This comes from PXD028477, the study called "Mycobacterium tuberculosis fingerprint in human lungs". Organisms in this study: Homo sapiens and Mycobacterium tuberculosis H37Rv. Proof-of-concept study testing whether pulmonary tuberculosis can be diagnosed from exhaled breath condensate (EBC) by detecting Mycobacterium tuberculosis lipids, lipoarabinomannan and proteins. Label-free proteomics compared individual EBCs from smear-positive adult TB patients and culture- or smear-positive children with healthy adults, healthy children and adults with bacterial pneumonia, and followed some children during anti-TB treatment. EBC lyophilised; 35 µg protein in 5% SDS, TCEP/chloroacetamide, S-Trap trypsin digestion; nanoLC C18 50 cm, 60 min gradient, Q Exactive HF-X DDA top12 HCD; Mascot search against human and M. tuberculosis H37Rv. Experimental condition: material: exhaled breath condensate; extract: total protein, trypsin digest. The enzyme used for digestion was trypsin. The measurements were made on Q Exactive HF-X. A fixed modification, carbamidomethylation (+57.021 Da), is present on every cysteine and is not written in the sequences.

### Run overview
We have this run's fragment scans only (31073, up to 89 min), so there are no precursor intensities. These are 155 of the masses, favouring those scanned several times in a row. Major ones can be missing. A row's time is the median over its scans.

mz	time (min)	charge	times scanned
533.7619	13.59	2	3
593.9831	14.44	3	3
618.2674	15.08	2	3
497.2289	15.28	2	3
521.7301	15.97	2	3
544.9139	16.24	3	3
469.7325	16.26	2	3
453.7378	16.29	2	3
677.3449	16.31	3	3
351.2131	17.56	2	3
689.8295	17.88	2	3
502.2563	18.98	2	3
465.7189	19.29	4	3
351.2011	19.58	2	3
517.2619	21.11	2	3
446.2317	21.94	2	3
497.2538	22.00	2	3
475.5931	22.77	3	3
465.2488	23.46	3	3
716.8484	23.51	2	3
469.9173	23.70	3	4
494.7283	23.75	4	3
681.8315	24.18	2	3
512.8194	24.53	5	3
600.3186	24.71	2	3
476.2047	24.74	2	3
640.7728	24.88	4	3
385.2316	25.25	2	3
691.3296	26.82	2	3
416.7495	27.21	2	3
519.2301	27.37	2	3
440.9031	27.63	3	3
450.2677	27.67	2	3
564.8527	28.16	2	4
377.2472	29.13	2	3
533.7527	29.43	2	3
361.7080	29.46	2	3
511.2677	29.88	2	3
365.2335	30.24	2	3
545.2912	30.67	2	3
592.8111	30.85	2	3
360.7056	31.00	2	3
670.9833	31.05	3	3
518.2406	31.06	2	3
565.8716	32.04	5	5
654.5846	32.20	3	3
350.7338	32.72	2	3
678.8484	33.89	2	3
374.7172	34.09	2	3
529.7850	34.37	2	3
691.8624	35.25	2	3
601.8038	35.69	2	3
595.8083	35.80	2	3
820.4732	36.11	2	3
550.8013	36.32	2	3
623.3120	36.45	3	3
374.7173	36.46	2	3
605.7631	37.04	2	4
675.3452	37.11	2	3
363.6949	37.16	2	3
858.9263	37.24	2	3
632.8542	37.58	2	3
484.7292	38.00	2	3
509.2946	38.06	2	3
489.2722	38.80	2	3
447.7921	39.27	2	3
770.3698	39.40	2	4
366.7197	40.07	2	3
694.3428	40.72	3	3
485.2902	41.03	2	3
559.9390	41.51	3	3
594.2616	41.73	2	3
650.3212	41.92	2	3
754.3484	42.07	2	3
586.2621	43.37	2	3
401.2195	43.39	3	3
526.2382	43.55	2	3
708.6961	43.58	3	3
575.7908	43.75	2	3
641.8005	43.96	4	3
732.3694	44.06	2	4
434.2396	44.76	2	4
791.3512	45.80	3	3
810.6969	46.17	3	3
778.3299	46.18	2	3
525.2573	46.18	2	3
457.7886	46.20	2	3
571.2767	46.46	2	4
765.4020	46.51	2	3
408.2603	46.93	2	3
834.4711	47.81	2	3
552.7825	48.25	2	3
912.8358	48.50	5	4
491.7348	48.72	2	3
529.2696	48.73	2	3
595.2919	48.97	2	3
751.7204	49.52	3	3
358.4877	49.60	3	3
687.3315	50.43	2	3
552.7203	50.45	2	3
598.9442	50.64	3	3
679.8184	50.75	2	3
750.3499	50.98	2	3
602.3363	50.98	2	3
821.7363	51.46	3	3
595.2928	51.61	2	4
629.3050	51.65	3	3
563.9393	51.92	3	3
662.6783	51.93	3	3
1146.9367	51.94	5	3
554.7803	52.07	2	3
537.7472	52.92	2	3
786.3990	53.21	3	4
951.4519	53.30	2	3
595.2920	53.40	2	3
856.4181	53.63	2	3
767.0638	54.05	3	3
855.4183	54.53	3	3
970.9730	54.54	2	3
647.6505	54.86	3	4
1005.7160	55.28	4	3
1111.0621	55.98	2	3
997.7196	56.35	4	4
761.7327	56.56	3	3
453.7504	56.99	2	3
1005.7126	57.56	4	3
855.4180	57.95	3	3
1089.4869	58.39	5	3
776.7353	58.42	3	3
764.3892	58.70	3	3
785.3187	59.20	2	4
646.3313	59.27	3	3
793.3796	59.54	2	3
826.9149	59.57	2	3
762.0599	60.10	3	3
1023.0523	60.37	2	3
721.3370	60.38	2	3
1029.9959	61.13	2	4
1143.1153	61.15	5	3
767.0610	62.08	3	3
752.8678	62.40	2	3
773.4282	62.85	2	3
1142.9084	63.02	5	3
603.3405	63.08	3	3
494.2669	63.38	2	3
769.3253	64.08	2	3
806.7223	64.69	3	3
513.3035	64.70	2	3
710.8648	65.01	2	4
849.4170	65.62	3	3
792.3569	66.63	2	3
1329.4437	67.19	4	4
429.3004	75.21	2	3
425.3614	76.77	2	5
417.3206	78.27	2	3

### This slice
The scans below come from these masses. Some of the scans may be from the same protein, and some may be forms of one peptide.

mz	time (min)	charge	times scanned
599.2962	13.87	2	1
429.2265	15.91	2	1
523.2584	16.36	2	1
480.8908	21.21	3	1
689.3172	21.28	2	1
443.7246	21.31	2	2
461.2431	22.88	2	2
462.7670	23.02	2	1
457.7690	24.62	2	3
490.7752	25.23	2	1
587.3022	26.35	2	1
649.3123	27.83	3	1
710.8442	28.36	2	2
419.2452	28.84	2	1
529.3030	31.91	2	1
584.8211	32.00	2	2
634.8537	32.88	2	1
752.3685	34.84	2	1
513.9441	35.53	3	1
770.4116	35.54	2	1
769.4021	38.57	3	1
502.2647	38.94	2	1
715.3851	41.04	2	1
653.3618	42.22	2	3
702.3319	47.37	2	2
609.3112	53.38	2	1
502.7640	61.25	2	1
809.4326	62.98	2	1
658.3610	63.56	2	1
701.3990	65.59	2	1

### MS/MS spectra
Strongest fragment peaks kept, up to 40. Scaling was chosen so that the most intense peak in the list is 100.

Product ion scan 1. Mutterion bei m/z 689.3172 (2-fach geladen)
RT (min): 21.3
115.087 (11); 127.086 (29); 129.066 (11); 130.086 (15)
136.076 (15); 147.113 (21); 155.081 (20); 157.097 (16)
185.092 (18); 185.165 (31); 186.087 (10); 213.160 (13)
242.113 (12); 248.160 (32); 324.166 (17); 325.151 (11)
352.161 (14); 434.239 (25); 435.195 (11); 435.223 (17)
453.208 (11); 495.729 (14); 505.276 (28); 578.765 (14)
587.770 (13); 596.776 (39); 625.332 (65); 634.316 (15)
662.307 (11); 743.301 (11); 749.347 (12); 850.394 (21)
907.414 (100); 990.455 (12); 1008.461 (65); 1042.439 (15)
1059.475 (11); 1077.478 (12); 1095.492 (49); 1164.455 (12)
Proposed peptide: AGGPSTGTDEAWTK
Match probability: 0.99
Source protein: Conserved protein (Rv3705c, I6XI06, Mycobacterium tuberculosis)
Ion assignments: y1 (147.113) | y2 (248.160) | y3 (434.239) | y4 (505.276) | y5 (634.316) | y6 (749.347) | y7 (850.394) | y8 (907.414) | y9 (1008.461) | y10 (1095.492) | y11^2+ (596.776) | b2 (129.066) | b3 (186.087) | y1-NH3 (130.086) | y9-H2O (990.455) | y9-H2O^2+ (495.729) | y10-H2O (1077.478) | y11-H2O^2+ (587.770) | b5-H2O (352.161) | b6-H2O (453.208) | int GP-CO (127.086) | int GP (155.081) | int PS-CO (157.097) | int PS (185.092) | int GPS (242.113)

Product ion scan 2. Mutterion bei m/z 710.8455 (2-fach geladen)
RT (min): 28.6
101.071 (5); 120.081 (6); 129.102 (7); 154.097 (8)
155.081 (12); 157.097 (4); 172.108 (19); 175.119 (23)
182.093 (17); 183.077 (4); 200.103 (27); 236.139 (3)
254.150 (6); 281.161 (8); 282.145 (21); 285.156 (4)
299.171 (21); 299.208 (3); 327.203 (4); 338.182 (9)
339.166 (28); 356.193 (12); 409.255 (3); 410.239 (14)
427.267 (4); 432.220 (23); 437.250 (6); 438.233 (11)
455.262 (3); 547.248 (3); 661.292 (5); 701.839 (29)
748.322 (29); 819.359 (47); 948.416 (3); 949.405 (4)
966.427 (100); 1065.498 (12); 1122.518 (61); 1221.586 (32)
Proposed peptide: QAVGVFASNDAADR
Match probability: 0.99
Source protein: Conserved protein (Rv3705c, I6XI06, Mycobacterium tuberculosis)
Ion assignments: y1 (175.119) | y4 (432.220) | y5 (547.248) | y6 (661.292) | y7 (748.322) | y8 (819.359) | y9 (966.427) | y10 (1065.498) | y11 (1122.518) | y12 (1221.586) | b2 (200.103) | b3 (299.171) | b4 (356.193) | b5 (455.262) | y9-H2O (948.416) | y9-NH3 (949.405) | b2-H2O (182.093) | b2-NH3 (183.077) | b3-H2O (281.161) | b3-NH3 (282.145) | b4-H2O (338.182) | b4-NH3 (339.166) | b5-H2O (437.250) | b5-NH3 (438.233) | a1 (101.071) | a2 (172.108) | a5 (427.267) | parent-H2O^2+ (701.839) | int VG-CO (129.102) | int VG (157.097) | int AVGV (327.203) | Imm-F (120.081)

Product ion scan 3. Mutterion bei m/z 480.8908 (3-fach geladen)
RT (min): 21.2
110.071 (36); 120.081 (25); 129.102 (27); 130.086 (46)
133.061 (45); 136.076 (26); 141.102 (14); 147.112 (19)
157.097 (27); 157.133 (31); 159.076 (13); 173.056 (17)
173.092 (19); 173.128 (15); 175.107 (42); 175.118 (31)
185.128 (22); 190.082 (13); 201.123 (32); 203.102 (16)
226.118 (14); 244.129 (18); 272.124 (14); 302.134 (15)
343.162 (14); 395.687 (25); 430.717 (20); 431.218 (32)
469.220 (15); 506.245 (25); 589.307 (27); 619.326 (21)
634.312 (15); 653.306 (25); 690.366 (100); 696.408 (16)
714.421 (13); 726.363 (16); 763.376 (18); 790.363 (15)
Proposed peptide: TTAETFHAM(+15.99)YPR
Match probability: 0.90
Source protein: Decaprenylphosphoryl-beta-D-ribose oxidase (dprE1, P9WJF1, Mycobacterium tuberculosis)
Ion assignments: y1 (175.118) | y5 (653.306) | y6 (790.363) | y6^2+ (395.687) | y7^2+ (469.220) | b2 (203.102) | y5-CH4SO (589.307) | y6-CH4SO (726.363) | a2 (175.107) | int TAE (302.134) | Imm-H (110.071) | Imm-F (120.081) | Imm-Y (136.076)

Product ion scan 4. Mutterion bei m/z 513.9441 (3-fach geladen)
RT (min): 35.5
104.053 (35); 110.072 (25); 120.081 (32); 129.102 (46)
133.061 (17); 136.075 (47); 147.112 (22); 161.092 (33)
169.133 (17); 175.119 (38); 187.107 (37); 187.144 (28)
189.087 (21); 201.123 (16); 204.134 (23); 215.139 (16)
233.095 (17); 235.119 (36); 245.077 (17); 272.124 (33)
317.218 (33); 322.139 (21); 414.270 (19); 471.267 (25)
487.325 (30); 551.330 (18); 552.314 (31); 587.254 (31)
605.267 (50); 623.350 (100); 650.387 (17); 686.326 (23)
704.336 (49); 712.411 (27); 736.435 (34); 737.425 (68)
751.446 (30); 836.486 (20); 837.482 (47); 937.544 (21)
Proposed peptide: HPSEPGVVSYAVLGK
Match probability: 0.99
Source protein: Conserved protein (Rv3705c, I6XI06, Mycobacterium tuberculosis)
Ion assignments: y1 (147.112) | y2 (204.134) | y3 (317.218) | y5 (487.325) | y6 (650.387) | y7 (737.425) | y8 (836.486) | b2 (235.119) | b6 (605.267) | b7 (704.336) | y1-H2O (129.102) | y2-NH3 (187.107) | b6-H2O (587.254) | b7-H2O (686.326) | int SYA (322.139) | Imm-H (110.072) | Imm-Y (136.075)

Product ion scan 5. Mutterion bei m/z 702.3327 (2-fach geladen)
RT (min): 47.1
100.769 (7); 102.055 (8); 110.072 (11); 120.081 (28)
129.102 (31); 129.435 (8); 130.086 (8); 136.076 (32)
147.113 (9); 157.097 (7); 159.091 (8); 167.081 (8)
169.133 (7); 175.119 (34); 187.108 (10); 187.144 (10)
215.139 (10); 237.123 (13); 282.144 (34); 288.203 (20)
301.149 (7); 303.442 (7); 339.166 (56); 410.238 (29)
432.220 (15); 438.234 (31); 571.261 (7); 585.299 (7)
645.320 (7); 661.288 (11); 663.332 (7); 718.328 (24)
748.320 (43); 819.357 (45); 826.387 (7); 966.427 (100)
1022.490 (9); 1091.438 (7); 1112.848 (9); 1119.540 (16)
Relative to scan 2, this peptide measures about 17.03 Da lighter. The peaks in common include that scan's y1, y4, y6, y7, y8 and y9. Shifted by that mass: that scan's b3 to 282.144, b4 to 339.166, b5 to 438.234.
Proposed peptide: (-17.03)-QAVGVFASNDAADR
Match probability: 0.99
Source protein: Conserved protein (Rv3705c, I6XI06, Mycobacterium tuberculosis)
Ion assignments: y1 (175.119) | y4 (432.220) | y6 (661.288) | y7 (748.320) | y8 (819.357) | y9 (966.427) | b3 (282.144) | b4 (339.166) | b5 (438.234) | b6 (585.299) | a5 (410.238) | int VG-CO (129.102) | int VG (157.097) | Imm-F (120.081)

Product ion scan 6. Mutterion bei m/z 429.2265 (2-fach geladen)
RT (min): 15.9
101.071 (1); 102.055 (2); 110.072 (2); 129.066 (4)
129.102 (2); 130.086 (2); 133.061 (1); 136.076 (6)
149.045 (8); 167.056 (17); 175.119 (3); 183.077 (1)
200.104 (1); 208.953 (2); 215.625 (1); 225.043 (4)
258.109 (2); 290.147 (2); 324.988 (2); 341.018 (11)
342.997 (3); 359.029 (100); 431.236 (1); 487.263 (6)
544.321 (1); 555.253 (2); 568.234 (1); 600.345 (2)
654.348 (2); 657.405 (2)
Proposed peptide: GAEIGPGTR
Match probability: 0.85
Source protein: Mannose-1-phosphate guanylyltransferase (manB, L7N6A5, Mycobacterium tuberculosis)
Ion assignments: y1 (175.119) | y4^2+ (215.625) | y5 (487.263) | y6 (600.345) | b2 (129.066) | b3 (258.109) | a2 (101.071) | Imm-E (102.055)

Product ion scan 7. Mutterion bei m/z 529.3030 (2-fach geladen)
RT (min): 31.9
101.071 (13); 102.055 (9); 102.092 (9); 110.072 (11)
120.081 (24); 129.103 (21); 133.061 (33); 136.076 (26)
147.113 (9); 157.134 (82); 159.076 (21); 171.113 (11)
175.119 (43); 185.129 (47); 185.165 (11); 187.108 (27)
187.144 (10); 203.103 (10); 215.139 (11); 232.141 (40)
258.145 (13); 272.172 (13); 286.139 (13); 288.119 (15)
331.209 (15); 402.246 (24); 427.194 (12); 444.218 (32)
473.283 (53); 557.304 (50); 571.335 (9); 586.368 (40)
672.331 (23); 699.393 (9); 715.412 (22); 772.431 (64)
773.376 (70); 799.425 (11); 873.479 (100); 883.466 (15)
Proposed peptide: ALTGELAAGVR
Match probability: 0.99
Source protein: Tryptophan synthase alpha chain (trpA, P9WFY1, Mycobacterium tuberculosis)
Ion assignments: y1 (175.119) | y3 (331.209) | y4 (402.246) | y5 (473.283) | y6 (586.368) | y7 (715.412) | y8 (772.431) | y9 (873.479) | b2 (185.129) | a2 (157.134) | int TG (159.076) | int LT-CO (187.144) | int LT (215.139) | int TGE (288.119) | Imm-E (102.055)
Probably mixed in: DGITDLPDGR [z=2] - y2 (232.141) | b3 (286.139) | y4 (444.218) | y5 (557.304) | y6 (672.331) | y7 (773.376)

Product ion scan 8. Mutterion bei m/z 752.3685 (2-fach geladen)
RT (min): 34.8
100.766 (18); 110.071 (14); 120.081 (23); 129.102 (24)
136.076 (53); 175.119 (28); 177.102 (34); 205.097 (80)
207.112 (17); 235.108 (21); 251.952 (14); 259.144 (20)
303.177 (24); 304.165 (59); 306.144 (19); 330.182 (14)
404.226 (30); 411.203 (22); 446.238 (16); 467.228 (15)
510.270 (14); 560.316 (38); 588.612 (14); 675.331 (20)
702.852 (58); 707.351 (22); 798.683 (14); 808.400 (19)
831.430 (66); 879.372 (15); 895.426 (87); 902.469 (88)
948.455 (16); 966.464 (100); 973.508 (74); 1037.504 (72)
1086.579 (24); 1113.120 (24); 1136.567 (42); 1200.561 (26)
Proposed peptide: GFVYAASTM(+15.99)GVTGAR
Match probability: 0.99
Source protein: Tryptophan synthase alpha chain (trpA, P9WFY1, Mycobacterium tuberculosis)
Ion assignments: y1 (175.119) | y3 (303.177) | y4 (404.226) | y6 (560.316) | y7 (707.351) | y8 (808.400) | y9 (895.426) | y10 (966.464) | y11 (1037.504) | y12 (1200.561) | b2 (205.097) | b3 (304.165) | b4 (467.228) | y9-CH4SO (831.430) | y10-CH4SO (902.469) | y10-H2O (948.455) | y11-CH4SO (973.508) | y12-CH4SO (1136.567) | a2 (177.102) | int YA-CO (207.112) | int YA (235.108) | int YAA (306.144) | Imm-F (120.081) | Imm-Y (136.076)

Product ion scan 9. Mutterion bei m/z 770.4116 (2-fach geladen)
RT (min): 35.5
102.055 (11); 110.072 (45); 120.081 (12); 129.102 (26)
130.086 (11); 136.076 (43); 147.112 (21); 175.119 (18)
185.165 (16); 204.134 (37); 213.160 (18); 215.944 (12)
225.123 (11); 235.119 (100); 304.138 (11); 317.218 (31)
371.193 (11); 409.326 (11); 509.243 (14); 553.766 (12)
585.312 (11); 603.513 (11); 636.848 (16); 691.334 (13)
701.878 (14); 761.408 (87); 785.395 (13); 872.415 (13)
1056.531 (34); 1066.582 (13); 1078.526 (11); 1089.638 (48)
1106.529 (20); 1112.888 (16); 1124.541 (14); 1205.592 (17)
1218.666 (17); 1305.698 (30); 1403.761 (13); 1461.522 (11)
Same neutral mass as scan 4, at another charge and at about the same time. The peaks in common include that scan's b2, y1, y2 and y3.
Proposed peptide: HPSEPGVVSYAVLGK
Match probability: 0.99
Source protein: Conserved protein (Rv3705c, I6XI06, Mycobacterium tuberculosis)
Ion assignments: y1 (147.112) | y2 (204.134) | y3 (317.218) | y11 (1089.638) | y12 (1218.666) | y13 (1305.698) | y14^2+ (701.878) | b2 (235.119) | b11 (1124.541) | y1-H2O (129.102) | y1-NH3 (130.086) | b3-H2O (304.138) | b8-H2O (785.395) | b9-H2O (872.415) | b11-H2O (1106.529) | b11-H2O^2+ (553.766) | b12-H2O (1205.592) | parent-H2O^2+ (761.408) | int VL-CO (185.165) | int VL (213.160) | Imm-E (102.055) | Imm-H (110.072) | Imm-Y (136.076)

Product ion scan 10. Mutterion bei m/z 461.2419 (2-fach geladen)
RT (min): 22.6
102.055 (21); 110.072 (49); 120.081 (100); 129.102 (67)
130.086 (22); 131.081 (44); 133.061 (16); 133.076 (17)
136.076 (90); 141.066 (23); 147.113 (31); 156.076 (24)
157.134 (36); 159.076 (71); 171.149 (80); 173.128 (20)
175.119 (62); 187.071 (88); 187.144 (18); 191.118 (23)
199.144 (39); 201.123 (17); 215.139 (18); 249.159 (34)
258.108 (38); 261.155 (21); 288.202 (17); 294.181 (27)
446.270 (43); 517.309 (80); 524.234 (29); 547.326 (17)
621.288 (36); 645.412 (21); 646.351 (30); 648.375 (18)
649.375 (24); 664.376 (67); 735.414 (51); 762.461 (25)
Proposed peptide: GEAFATAVR
Match probability: 0.99
Source protein: UDP-N-acetylmuramoylalanine--D-glutamate ligase (murD, P9WJL4, Mycobacterium tuberculosis)
Ion assignments: y1 (175.119) | y4 (446.270) | y5 (517.309) | y6 (664.376) | y7 (735.414) | b2 (187.071) | b3 (258.108) | a2 (159.076) | Imm-E (102.055) | Imm-F (120.081)

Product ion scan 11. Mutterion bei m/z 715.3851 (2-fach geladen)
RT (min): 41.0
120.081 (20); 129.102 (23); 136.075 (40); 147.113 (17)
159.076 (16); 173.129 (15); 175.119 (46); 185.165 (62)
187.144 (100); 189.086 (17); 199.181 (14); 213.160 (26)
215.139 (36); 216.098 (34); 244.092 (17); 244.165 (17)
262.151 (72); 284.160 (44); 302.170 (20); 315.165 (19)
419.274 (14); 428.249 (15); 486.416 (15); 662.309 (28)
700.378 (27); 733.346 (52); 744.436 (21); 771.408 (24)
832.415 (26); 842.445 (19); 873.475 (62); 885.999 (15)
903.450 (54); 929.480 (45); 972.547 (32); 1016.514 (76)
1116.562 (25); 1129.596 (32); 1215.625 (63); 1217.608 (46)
Proposed peptide: VLTGGVAVAGLDDSR
Match probability: 0.99
Source protein: UDP-N-acetylmuramoylalanine--D-glutamate ligase (murD, P9WJL4, Mycobacterium tuberculosis)
Ion assignments: y1 (175.119) | y2 (262.151) | y6 (662.309) | y7 (733.346) | y8 (832.415) | y9 (903.450) | y12 (1116.562) | y13 (1217.608) | b2 (213.160) | b5 (428.249) | a2 (185.165) | int TGG (216.098) | int TGGV (315.165)

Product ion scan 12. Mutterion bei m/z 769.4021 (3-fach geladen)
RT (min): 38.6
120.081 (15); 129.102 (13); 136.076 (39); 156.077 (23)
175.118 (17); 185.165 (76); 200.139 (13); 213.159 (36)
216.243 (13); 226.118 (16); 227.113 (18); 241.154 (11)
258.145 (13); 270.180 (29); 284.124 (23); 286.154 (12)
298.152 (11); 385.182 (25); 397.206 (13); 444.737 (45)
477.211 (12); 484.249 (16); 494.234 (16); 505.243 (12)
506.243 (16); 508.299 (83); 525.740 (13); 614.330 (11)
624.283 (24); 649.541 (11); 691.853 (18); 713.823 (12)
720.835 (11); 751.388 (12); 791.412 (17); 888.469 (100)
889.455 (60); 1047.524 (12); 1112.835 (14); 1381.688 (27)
Proposed peptide: VLGATSPGELPNGPQPPADPVHR
Match probability: 0.90
Source protein: Uncharacterized protein MT2285 (MT2285, P9WLH8, Mycobacterium tuberculosis) (or a close relative)
Ion assignments: y1 (175.118) | y4 (508.299) | y7 (791.412) | y8 (888.469) | y8^2+ (444.737) | y13 (1381.688) | y17^2+ (889.455) | y21^2+ (1047.524) | b2 (213.159) | b3 (270.180) | a2 (185.165) | int PQ (226.118) | int PGE (284.124) | int PGEL (397.206) | int PNGPQ (494.234)

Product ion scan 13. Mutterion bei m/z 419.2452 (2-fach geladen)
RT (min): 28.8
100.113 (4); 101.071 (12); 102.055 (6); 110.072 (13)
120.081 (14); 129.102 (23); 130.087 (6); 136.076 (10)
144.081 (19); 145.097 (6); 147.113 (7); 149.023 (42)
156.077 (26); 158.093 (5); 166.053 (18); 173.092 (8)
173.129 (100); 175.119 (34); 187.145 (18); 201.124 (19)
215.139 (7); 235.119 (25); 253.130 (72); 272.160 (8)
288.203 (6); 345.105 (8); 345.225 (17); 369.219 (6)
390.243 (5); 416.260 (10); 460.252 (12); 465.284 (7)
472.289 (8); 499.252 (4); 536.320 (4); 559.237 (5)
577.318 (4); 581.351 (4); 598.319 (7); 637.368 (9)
Proposed peptide: TVTAVLPH
Match probability: 0.99
Source protein: Phthiodiolone/phenolphthiodiolone dimycocerosates ketoreductase (Rv2951c, P9WIB7, Mycobacterium tuberculosis) (or a close relative)
Ion assignments: y1 (156.077) | y2 (253.130) | y4 (465.284) | y5 (536.320) | y6 (637.368) | b2 (201.124) | y2-H2O (235.119) | a2 (173.129) | int TA-CO (145.097) | int TA (173.092) | int VTA (272.160) | Imm-H (110.072)

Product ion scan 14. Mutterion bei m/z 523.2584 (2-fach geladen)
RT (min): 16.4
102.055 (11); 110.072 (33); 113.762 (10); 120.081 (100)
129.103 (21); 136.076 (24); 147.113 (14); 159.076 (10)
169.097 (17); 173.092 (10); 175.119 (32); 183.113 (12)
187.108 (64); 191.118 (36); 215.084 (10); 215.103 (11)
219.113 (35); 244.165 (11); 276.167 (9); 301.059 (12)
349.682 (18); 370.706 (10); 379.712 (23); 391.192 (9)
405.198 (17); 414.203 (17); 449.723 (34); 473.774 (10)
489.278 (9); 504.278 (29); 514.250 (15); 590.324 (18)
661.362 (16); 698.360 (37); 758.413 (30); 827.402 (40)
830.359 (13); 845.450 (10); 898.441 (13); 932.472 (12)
Proposed peptide: FAEGHLSER
Match probability: 0.99
Source protein: Sensor histidine kinase MtrB (mtrB, P9WGK9, Mycobacterium tuberculosis)
Ion assignments: y1 (175.119) | y3 (391.192) | y4 (504.278) | y6 (698.360) | y6^2+ (349.682) | y7 (827.402) | y7^2+ (414.203) | y8 (898.441) | y8^2+ (449.723) | b2 (219.113) | y7-H2O^2+ (405.198) | a2 (191.118) | parent-H2O^2+ (514.250) | Imm-E (102.055) | Imm-H (110.072) | Imm-F (120.081)

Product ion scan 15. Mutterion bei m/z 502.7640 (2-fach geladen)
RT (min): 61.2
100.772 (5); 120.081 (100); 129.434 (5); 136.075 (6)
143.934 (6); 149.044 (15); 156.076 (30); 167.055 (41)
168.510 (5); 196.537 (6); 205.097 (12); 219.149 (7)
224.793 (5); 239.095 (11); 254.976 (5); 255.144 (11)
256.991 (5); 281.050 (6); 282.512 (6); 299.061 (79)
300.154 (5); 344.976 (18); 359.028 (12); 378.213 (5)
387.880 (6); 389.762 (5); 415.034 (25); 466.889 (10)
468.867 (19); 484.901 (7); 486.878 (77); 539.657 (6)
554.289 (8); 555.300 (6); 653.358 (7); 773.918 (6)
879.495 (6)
Proposed peptide: FGFVDALVH
Match probability: 0.85
Source protein: Phthiodiolone/phenolphthiodiolone dimycocerosates ketoreductase (Rv2951c, P9WIB7, Mycobacterium tuberculosis) (or a close relative)
Ion assignments: y1 (156.076) | y2 (255.144) | y5 (554.289) | y6 (653.358) | b2 (205.097) | int DAL (300.154) | Imm-F (120.081)

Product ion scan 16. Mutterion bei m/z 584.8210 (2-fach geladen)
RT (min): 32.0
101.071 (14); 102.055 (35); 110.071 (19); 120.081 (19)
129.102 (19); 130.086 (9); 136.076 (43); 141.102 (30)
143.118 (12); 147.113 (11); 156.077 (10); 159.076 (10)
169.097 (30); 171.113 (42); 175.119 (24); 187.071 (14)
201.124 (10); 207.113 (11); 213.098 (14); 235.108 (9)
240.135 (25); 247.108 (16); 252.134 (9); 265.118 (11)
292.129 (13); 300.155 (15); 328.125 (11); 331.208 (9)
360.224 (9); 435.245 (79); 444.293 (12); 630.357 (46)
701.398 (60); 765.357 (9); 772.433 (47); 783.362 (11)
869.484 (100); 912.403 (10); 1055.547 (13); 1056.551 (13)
Proposed peptide: LGEPAAGELGVR
Match probability: 0.99
Source protein: UDP-N-acetylmuramoylalanine--D-glutamate ligase (murD, P9WJL4, Mycobacterium tuberculosis)
Ion assignments: y1 (175.119) | y3 (331.208) | y4 (444.293) | y6 (630.357) | y7 (701.398) | y8 (772.433) | y9 (869.484) | y9^2+ (435.245) | y11 (1055.547) | b2 (171.113) | b3 (300.155) | a2 (143.118) | int PA-CO (141.102) | int GE-CO (159.076) | int PA (169.097) | int GE (187.071) | int PAA (240.135) | Imm-E (102.055) | y11 isotope (1056.551)

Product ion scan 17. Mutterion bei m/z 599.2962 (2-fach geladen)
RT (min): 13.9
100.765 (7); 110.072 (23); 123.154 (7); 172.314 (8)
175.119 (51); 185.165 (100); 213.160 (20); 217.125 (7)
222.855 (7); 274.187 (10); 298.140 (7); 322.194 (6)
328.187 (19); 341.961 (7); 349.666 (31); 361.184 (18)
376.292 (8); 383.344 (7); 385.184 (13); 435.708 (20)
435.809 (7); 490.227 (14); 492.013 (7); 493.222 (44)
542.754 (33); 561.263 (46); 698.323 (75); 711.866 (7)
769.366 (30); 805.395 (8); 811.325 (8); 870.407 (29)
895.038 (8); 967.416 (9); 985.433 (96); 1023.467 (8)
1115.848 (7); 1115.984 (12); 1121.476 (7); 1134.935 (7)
Proposed peptide: LVDTAHAEADR
Match probability: 0.99
Source protein: Uncharacterized protein Rv2927c (Rv2927c, P9WL15, Mycobacterium tuberculosis)
Ion assignments: y1 (175.119) | y3 (361.184) | y4 (490.227) | y5 (561.263) | y6 (698.323) | y6^2+ (349.666) | y7 (769.366) | y7^2+ (385.184) | y8 (870.407) | y8^2+ (435.708) | y9 (985.433) | y9^2+ (493.222) | y10^2+ (542.754) | b2 (213.160) | b3 (328.187) | b10 (1023.467) | y9-H2O (967.416) | a2 (185.165) | Imm-H (110.072)

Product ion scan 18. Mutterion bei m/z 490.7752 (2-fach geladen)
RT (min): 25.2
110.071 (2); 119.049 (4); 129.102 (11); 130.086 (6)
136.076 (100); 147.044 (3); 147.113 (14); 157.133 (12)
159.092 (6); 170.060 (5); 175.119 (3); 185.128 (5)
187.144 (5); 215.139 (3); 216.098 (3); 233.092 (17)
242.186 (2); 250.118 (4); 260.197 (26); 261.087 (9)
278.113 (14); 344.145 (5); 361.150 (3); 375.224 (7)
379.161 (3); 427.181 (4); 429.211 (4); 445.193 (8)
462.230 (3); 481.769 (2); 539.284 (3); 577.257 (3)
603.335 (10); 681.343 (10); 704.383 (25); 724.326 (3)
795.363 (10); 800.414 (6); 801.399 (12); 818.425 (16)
Proposed peptide: QTVLSYAAK
Match probability: 0.90
Source protein: Phthiodiolone/phenolphthiodiolone dimycocerosates ketoreductase (Rv2951c, P9WIB7, Mycobacterium tuberculosis) (or a close relative)
Ion assignments: y1 (147.113) | y5 (539.284) | y1-H2O (129.102) | y1-NH3 (130.086) | parent-H2O^2+ (481.769) | Imm-Y (136.076)

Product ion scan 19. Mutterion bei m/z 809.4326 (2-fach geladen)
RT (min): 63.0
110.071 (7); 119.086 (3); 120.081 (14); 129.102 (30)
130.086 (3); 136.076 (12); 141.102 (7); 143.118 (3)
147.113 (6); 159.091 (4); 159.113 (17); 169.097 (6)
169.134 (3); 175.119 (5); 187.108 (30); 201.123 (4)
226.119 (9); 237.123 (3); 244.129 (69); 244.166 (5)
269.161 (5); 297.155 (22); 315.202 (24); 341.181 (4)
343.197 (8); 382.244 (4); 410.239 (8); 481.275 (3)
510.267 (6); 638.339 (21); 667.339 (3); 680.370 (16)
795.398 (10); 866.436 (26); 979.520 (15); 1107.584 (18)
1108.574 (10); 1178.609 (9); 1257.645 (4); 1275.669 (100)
Proposed peptide: SVGVPAGAIADAVTSFR
Match probability: 0.99
Source protein: UDP-N-acetylmuramoylalanine--D-glutamate ligase (murD, P9WJL4, Mycobacterium tuberculosis)
Ion assignments: y1 (175.119) | y4 (510.267) | y6 (680.370) | y7 (795.398) | y8 (866.436) | y9 (979.520) | y11 (1107.584) | y12 (1178.609) | y13 (1275.669) | y13^2+ (638.339) | b2 (187.108) | b3 (244.129) | b4 (343.197) | b2-H2O (169.097) | b3-H2O (226.119) | a2 (159.113) | a4 (315.202) | int VT (201.123) | int PAGA (297.155) | int PAGAI (410.239) | int PAGAIA (481.275) | Imm-F (120.081)

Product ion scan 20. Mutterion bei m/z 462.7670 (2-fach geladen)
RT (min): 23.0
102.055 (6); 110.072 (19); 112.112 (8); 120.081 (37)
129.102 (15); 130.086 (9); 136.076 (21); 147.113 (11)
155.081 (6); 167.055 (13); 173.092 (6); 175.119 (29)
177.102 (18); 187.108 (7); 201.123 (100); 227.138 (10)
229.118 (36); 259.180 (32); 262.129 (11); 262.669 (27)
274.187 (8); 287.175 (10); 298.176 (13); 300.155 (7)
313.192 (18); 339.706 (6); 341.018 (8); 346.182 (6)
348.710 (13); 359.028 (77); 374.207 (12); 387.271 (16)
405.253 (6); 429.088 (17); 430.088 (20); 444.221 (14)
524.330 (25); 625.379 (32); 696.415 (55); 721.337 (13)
Proposed peptide: DLATHLVR
Match probability: 0.99
Source protein: Phosphoenolpyruvate transferase (fbiA, P9WP81, Mycobacterium tuberculosis)
Ion assignments: y1 (175.119) | y2 (274.187) | y3 (387.271) | y4 (524.330) | y4^2+ (262.669) | y5 (625.379) | y5^2+ (313.192) | y6 (696.415) | y6^2+ (348.710) | y7^2+ (405.253) | b2 (229.118) | b3 (300.155) | y6-H2O^2+ (339.706) | a2 (201.123) | int AT-H2O (155.081) | int AT (173.092) | Imm-H (110.072)

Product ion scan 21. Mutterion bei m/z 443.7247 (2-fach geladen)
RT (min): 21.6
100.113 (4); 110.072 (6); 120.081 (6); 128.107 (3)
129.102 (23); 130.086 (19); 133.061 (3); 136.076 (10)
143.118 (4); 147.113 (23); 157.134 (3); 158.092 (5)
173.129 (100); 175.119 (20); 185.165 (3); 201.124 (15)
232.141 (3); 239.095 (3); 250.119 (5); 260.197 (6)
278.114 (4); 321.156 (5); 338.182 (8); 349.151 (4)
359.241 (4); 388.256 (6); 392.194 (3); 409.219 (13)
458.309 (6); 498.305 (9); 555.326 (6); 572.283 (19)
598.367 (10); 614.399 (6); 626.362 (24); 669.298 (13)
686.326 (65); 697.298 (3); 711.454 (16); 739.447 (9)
Proposed peptide: SLNYAYR
Match probability: 0.99
Source protein: Large ribosomal subunit protein bL20 (rplT, P9WHC5, Mycobacterium tuberculosis)
Ion assignments: y1 (175.119) | y2 (338.182) | y3 (409.219) | y4 (572.283) | y5 (686.326) | b2 (201.124) | y1-NH3 (158.092) | y2-NH3 (321.156) | y3-NH3 (392.194) | y5-NH3 (669.298) | a2 (173.129) | int NY-CO (250.119) | int NY (278.114) | int NYA (349.151) | Imm-Y (136.076)

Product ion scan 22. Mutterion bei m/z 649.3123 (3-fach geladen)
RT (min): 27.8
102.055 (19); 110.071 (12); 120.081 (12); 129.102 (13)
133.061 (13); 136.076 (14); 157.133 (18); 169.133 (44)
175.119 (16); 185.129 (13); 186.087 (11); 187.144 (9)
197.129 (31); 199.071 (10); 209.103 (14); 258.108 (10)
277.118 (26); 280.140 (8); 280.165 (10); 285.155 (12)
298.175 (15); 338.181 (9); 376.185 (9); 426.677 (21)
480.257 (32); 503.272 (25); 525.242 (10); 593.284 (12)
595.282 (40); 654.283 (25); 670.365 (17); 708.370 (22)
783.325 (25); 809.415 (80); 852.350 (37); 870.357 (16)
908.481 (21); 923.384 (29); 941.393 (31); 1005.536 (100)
Proposed peptide: AHATSGEESAPVTIDAAYR
Match probability: 0.99
Source protein: Uncharacterized protein MT2285 (MT2285, P9WLH8, Mycobacterium tuberculosis) (or a close relative)
Ion assignments: y1 (175.119) | y2 (338.181) | y4 (480.257) | y5 (595.282) | y6 (708.370) | y7 (809.415) | y8 (908.481) | y9 (1005.536) | y9^2+ (503.272) | b2 (209.103) | b3 (280.140) | b6 (525.242) | b7 (654.283) | b8 (783.325) | b9 (870.357) | b10 (941.393) | b9-H2O (852.350) | b9-H2O^2+ (426.677) | b10-H2O (923.384) | int PV-CO (169.133) | int PV (197.129) | int DAA (258.108) | int PVT-H2O (280.165) | int PVT (298.175) | Imm-E (102.055) | Imm-H (110.071) | Imm-Y (136.076)

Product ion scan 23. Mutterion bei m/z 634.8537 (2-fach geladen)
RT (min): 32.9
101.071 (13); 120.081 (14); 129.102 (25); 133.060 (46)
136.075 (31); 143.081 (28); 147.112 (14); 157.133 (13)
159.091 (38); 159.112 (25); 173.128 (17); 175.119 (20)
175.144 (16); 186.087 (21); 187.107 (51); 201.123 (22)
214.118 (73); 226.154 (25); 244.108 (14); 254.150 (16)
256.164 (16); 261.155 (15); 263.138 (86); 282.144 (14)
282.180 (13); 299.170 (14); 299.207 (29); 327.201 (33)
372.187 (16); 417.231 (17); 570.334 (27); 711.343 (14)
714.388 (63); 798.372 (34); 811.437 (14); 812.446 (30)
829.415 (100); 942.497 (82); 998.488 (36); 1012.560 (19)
Proposed peptide: AAALLDGSPAQVR
Match probability: 0.99
Source protein: UDP-N-acetylmuramoylalanine--D-glutamate ligase (murD, P9WJL4, Mycobacterium tuberculosis)
Ion assignments: y1 (175.119) | y5 (570.334) | y7 (714.388) | y8 (829.415) | y9 (942.497) | b2 (143.081) | b3 (214.118) | b4 (327.201) | a4 (299.207) | int AAL (256.164) | int AQV (299.170) | Imm-Q (101.071)

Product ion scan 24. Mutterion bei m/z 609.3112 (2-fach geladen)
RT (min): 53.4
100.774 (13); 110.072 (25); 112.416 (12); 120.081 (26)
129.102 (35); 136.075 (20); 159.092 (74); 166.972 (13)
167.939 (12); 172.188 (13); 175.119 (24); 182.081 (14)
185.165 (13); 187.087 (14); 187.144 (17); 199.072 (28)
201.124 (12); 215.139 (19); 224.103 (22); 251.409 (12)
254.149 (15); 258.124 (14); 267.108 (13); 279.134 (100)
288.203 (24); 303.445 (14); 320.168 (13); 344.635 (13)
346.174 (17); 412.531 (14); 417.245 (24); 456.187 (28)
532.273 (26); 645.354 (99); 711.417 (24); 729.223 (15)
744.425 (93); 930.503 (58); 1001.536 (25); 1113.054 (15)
Proposed peptide: ESAWVIDELR
Match probability: 0.99
Source protein: Uncharacterized protein MT2285 (MT2285, P9WLH8, Mycobacterium tuberculosis) (or a close relative)
Ion assignments: y1 (175.119) | y2 (288.203) | y3 (417.245) | y4 (532.273) | y5 (645.354) | y6 (744.425) | y7 (930.503) | y8 (1001.536) | b2-H2O (199.072) | b4-H2O (456.187) | int AW (258.124) | Imm-W (159.092)

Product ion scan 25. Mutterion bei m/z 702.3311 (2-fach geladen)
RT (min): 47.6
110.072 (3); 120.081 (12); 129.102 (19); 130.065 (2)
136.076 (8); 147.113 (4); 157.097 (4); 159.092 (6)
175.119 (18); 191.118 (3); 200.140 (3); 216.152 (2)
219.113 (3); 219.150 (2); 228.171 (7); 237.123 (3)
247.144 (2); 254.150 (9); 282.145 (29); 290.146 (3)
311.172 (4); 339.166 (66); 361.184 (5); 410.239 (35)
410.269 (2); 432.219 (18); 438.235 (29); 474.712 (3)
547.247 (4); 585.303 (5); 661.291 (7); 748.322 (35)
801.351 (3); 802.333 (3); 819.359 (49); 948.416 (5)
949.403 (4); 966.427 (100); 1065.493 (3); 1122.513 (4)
The same precursor as scan 5. The peaks in common include that scan's b5, b6, y1, y4, y6, y7, y8 and y9.
Proposed peptide: (-17.03)-QAVGVFASNDAADR
Match probability: 0.99
Source protein: Conserved protein (Rv3705c, I6XI06, Mycobacterium tuberculosis)
Ion assignments: y1 (175.119) | y2 (290.146) | y3 (361.184) | y4 (432.219) | y5 (547.247) | y6 (661.291) | y7 (748.322) | y8 (819.359) | y9 (966.427) | y10 (1065.493) | y11 (1122.513) | b3 (282.145) | b4 (339.166) | b5 (438.235) | b6 (585.303) | y8-H2O (801.351) | y8-NH3 (802.333) | y9-H2O (948.416) | y9-NH3 (949.403) | y9-H2O^2+ (474.712) | a3 (254.150) | a4 (311.172) | a5 (410.239) | int VG-CO (129.102) | int VG (157.097) | int FA-CO (191.118) | int FA (219.113) | int VF-CO (219.150) | int VF (247.144) | Imm-F (120.081)

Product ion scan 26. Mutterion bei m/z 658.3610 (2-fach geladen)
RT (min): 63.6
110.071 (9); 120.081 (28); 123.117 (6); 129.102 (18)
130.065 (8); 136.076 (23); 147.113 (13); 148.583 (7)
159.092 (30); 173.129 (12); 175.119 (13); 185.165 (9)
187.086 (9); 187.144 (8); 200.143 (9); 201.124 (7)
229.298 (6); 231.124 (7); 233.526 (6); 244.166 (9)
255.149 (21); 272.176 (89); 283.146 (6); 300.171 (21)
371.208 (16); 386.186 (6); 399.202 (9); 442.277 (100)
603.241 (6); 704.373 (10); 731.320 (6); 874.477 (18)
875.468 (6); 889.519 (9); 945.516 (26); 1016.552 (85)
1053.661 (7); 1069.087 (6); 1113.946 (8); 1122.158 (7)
Proposed peptide: WIAAGLFDPAVR
Match probability: 0.99
Source protein: ER-bound oxygenase mpaB/mpaB'/Rubber oxygenase catalytic domain-containing protein (Rv1645c, P94979, Mycobacterium tuberculosis)
Ion assignments: y1 (175.119) | y4 (442.277) | y6 (704.373) | y8 (874.477) | y9 (945.516) | y10 (1016.552) | b2 (300.171) | b3 (371.208) | a2 (272.176) | Imm-F (120.081) | Imm-W (159.092)

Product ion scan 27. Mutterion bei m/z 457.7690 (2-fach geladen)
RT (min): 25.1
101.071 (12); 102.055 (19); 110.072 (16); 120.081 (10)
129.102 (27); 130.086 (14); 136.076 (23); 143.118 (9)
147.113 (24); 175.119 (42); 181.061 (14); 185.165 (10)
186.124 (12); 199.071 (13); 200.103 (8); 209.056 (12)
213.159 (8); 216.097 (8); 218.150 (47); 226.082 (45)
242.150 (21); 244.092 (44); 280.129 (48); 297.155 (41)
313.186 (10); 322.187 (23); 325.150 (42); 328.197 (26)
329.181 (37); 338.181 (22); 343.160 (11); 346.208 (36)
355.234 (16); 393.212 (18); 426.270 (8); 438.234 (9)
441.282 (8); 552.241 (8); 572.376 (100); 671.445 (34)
Proposed peptide: ENVLLQAK
Match probability: 0.99
Source protein: Conserved protein (Rv3705c, I6XI06, Mycobacterium tuberculosis)
Ion assignments: y1 (147.113) | y2 (218.150) | y3 (346.208) | y5 (572.376) | y6 (671.445) | b2 (244.092) | b3 (343.160) | y1-H2O (129.102) | y1-NH3 (130.086) | y3-H2O (328.197) | y3-NH3 (329.181) | y4-H2O (441.282) | b2-H2O (226.082) | b3-H2O (325.150) | b4-H2O (438.234) | a1 (102.055) | a2 (216.097) | int VL-CO (185.165) | int QA (200.103) | int VL (213.159) | int LQ (242.150) | int LQA (313.186) | int LLQ (355.234) | int LLQA (426.270) | Imm-Q (101.071)

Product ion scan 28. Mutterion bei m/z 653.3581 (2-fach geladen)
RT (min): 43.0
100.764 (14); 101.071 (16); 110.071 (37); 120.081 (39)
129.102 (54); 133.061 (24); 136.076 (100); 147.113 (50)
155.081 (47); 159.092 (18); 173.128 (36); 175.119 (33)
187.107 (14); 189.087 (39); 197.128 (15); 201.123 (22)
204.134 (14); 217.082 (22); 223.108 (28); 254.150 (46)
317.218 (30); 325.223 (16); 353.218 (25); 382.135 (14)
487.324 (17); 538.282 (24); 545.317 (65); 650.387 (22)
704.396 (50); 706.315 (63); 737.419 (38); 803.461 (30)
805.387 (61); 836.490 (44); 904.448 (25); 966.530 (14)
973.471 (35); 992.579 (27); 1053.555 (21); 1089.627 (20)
Relative to scan 9, the neutral mass is about 234.11 Da lighter. Shared peaks include that scan's y1, y2, y3 and y11.
Proposed peptide: SEPGVVSYAVLGK
Match probability: 0.99
Source protein: Conserved protein (Rv3705c, I6XI06, Mycobacterium tuberculosis)
Ion assignments: y1 (147.113) | y2 (204.134) | y3 (317.218) | y5 (487.324) | y6 (650.387) | y7 (737.419) | y8 (836.490) | y10 (992.579) | y11 (1089.627) | y11^2+ (545.317) | b2 (217.082) | y1-H2O (129.102) | y2-NH3 (187.107) | a2 (189.087) | int PGV (254.150) | int PGVV (353.218) | Imm-Y (136.076)

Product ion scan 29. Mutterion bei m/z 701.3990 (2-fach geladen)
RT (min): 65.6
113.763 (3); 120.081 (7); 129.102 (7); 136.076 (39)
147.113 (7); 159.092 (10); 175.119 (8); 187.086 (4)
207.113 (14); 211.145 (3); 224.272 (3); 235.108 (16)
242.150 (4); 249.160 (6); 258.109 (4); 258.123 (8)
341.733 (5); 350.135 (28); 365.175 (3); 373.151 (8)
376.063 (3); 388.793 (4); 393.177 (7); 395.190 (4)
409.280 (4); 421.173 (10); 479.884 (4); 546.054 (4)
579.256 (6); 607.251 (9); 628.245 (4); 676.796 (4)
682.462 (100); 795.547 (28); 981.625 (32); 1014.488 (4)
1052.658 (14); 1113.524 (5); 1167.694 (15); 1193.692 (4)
Proposed peptide: YADAWIPIVVVR
Match probability: 0.99
Source protein: Phthiodiolone/phenolphthiodiolone dimycocerosates ketoreductase (Rv2951c, P9WIB7, Mycobacterium tuberculosis) (or a close relative)
Ion assignments: y1 (175.119) | y6 (682.462) | y6^2+ (341.733) | y7 (795.547) | y8 (981.625) | y9 (1052.658) | y10 (1167.694) | b2 (235.108) | b3 (350.135) | b4 (421.173) | b5 (607.251) | a2 (207.113) | a4 (393.177) | a5 (579.256) | int IP (211.145) | int ADA (258.109) | int AW (258.123) | int DAW (373.151) | int PIVV (409.280) | Imm-Y (136.076) | Imm-W (159.092)

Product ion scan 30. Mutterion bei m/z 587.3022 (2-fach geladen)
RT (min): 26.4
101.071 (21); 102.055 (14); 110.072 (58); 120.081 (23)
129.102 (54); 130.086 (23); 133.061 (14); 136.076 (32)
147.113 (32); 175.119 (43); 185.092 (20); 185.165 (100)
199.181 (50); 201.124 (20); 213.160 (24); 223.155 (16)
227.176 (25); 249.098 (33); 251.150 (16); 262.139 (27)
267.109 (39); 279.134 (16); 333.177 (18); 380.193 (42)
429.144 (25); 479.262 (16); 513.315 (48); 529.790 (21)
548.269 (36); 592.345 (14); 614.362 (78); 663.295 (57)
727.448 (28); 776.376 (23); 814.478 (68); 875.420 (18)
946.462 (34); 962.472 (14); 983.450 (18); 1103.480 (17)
Proposed peptide: DPM(+15.99)SITPAAVR
Match probability: 0.99
Source protein: Phthiodiolone/phenolphthiodiolone dimycocerosates ketoreductase (Rv2951c, P9WIB7, Mycobacterium tuberculosis) (or a close relative)
Ion assignments: y1 (175.119) | y5 (513.315) | y6 (614.362) | y7 (727.448) | y8 (814.478) | y10^2+ (529.790) | b4-H2O (429.144) | a2 (185.092)
Probably mixed in: VIEHIM(+15.99)EDLDTNADK [z=3] - y1 (147.113) | b2 (213.160) | y2 (262.139) | y3 (333.177) | b4 (479.262) | y5 (548.269) | b5 (592.345) | y6 (663.295) | y7 (776.376) | b8 (983.450)

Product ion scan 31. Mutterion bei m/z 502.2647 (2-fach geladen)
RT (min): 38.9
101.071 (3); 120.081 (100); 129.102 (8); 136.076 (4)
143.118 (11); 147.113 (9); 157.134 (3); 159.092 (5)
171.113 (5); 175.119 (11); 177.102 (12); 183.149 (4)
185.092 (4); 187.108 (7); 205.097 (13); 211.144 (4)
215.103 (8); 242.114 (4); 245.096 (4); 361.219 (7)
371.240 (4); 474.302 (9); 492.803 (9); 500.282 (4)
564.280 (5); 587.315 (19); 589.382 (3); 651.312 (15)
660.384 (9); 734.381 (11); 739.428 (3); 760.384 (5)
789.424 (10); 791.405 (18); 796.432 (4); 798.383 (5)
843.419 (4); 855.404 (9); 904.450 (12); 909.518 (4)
Proposed peptide: VDEWISVR
Match probability: 0.99
Source protein: Decaprenylphosphoryl-beta-D-ribose oxidase (dprE1, P9WJF1, Mycobacterium tuberculosis)
Ion assignments: y1 (175.119) | y3 (361.219) | y4 (474.302) | y5 (660.384) | y6 (789.424) | y7 (904.450) | b2 (215.103) | a2 (187.108) | Imm-W (159.092)
Probably mixed in: FGFSEIM(+15.99)R [z=2] - b2 (205.097) | y4 (564.280) | y5 (651.312) | y6 (798.383) | y7 (855.404)

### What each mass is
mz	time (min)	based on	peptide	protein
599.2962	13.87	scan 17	LVDTAHAEADR	Rv2927c
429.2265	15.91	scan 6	GAEIGPGTR	manB
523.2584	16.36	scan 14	FAEGHLSER	mtrB
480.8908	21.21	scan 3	TTAETFHAM(+15.99)YPR	dprE1
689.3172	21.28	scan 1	AGGPSTGTDEAWTK	Conserved protein (I6XI06)
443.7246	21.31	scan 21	SLNYAYR	rplT
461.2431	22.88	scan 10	GEAFATAVR	murD
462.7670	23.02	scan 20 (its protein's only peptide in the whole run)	DLATHLVR	fbiA (rests on one peptide)
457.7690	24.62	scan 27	ENVLLQAK	Conserved protein (I6XI06)
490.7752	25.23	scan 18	QTVLSYAAK	Rv2951c (or a close relative)
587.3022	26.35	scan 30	DPM(+15.99)SITPAAVR	Rv2951c (or a close relative)
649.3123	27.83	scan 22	AHATSGEESAPVTIDAAYR	MT2285 (or a close relative)
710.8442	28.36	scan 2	QAVGVFASNDAADR	Conserved protein (I6XI06)
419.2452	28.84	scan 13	TVTAVLPH	Rv2951c (or a close relative)
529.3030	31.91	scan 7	ALTGELAAGVR	trpA
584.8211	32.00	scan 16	LGEPAAGELGVR	murD
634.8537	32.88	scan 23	AAALLDGSPAQVR	murD
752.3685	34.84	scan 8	GFVYAASTM(+15.99)GVTGAR	trpA
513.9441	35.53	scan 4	HPSEPGVVSYAVLGK	Conserved protein (I6XI06)
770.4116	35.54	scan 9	HPSEPGVVSYAVLGK	Conserved protein (I6XI06)
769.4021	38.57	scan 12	VLGATSPGELPNGPQPPADPVHR	MT2285 (or a close relative)
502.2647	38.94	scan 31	VDEWISVR	dprE1
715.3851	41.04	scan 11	VLTGGVAVAGLDDSR	murD
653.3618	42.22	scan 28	SEPGVVSYAVLGK	Conserved protein (I6XI06)
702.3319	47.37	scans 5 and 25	(-17.03)-QAVGVFASNDAADR	Conserved protein (I6XI06)
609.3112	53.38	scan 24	ESAWVIDELR	MT2285 (or a close relative)
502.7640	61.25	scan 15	FGFVDALVH	Rv2951c (or a close relative)
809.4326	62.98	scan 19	SVGVPAGAIADAVTSFR	murD
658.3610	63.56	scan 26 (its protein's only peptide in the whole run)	WIAAGLFDPAVR	ER-bound oxygenase mpaB/mpaB'/Rubber oxygenase catalytic domain-containing protein (P94979) (rests on one peptide)
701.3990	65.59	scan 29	YADAWIPIVVVR	Rv2951c (or a close relative)

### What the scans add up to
- Scans 1, 2, 4, 5, 9, 25, 27 and 28: 5 peptides of Conserved protein (Rv3705c, I6XI06, Mycobacterium tuberculosis). These scans cover residues 26-40, 109-122, 154-167 and 184-191 of its 214 residues.
- Scans 3 and 31: 2 peptides of Decaprenylphosphoryl-beta-D-ribose oxidase (dprE1, P9WJF1, Mycobacterium tuberculosis). These scans cover residues 422-441 of its 461 residues.
- Scans 7 and 8: 2 peptides of Tryptophan synthase alpha chain (trpA, P9WFY1, Mycobacterium tuberculosis). These scans cover residues 178-192 and 255-265 of its 270 residues.
- Scans 10, 11, 16, 19 and 23: 5 peptides of UDP-N-acetylmuramoylalanine--D-glutamate ligase (murD, P9WJL4, Mycobacterium tuberculosis). These scans cover residues 219-246, 251-262, 303-319 and 484-492 of its 496 residues.
- Scans 12, 22 and 24: 3 peptides of Uncharacterized protein MT2285 (MT2285, P9WLH8, Mycobacterium tuberculosis). These scans cover residues 215-237, 286-295 and 373-391 of its 513 residues. Each could also come from a close relative.
- Scans 13, 15, 18, 29 and 30: 5 peptides of Phthiodiolone/phenolphthiodiolone dimycocerosates ketoreductase (Rv2951c, P9WIB7, Mycobacterium tuberculosis). These scans cover residues 6-14, 207-218, 239-249, 308-316 and 364-371 of its 381 residues. Each could also come from a close relative.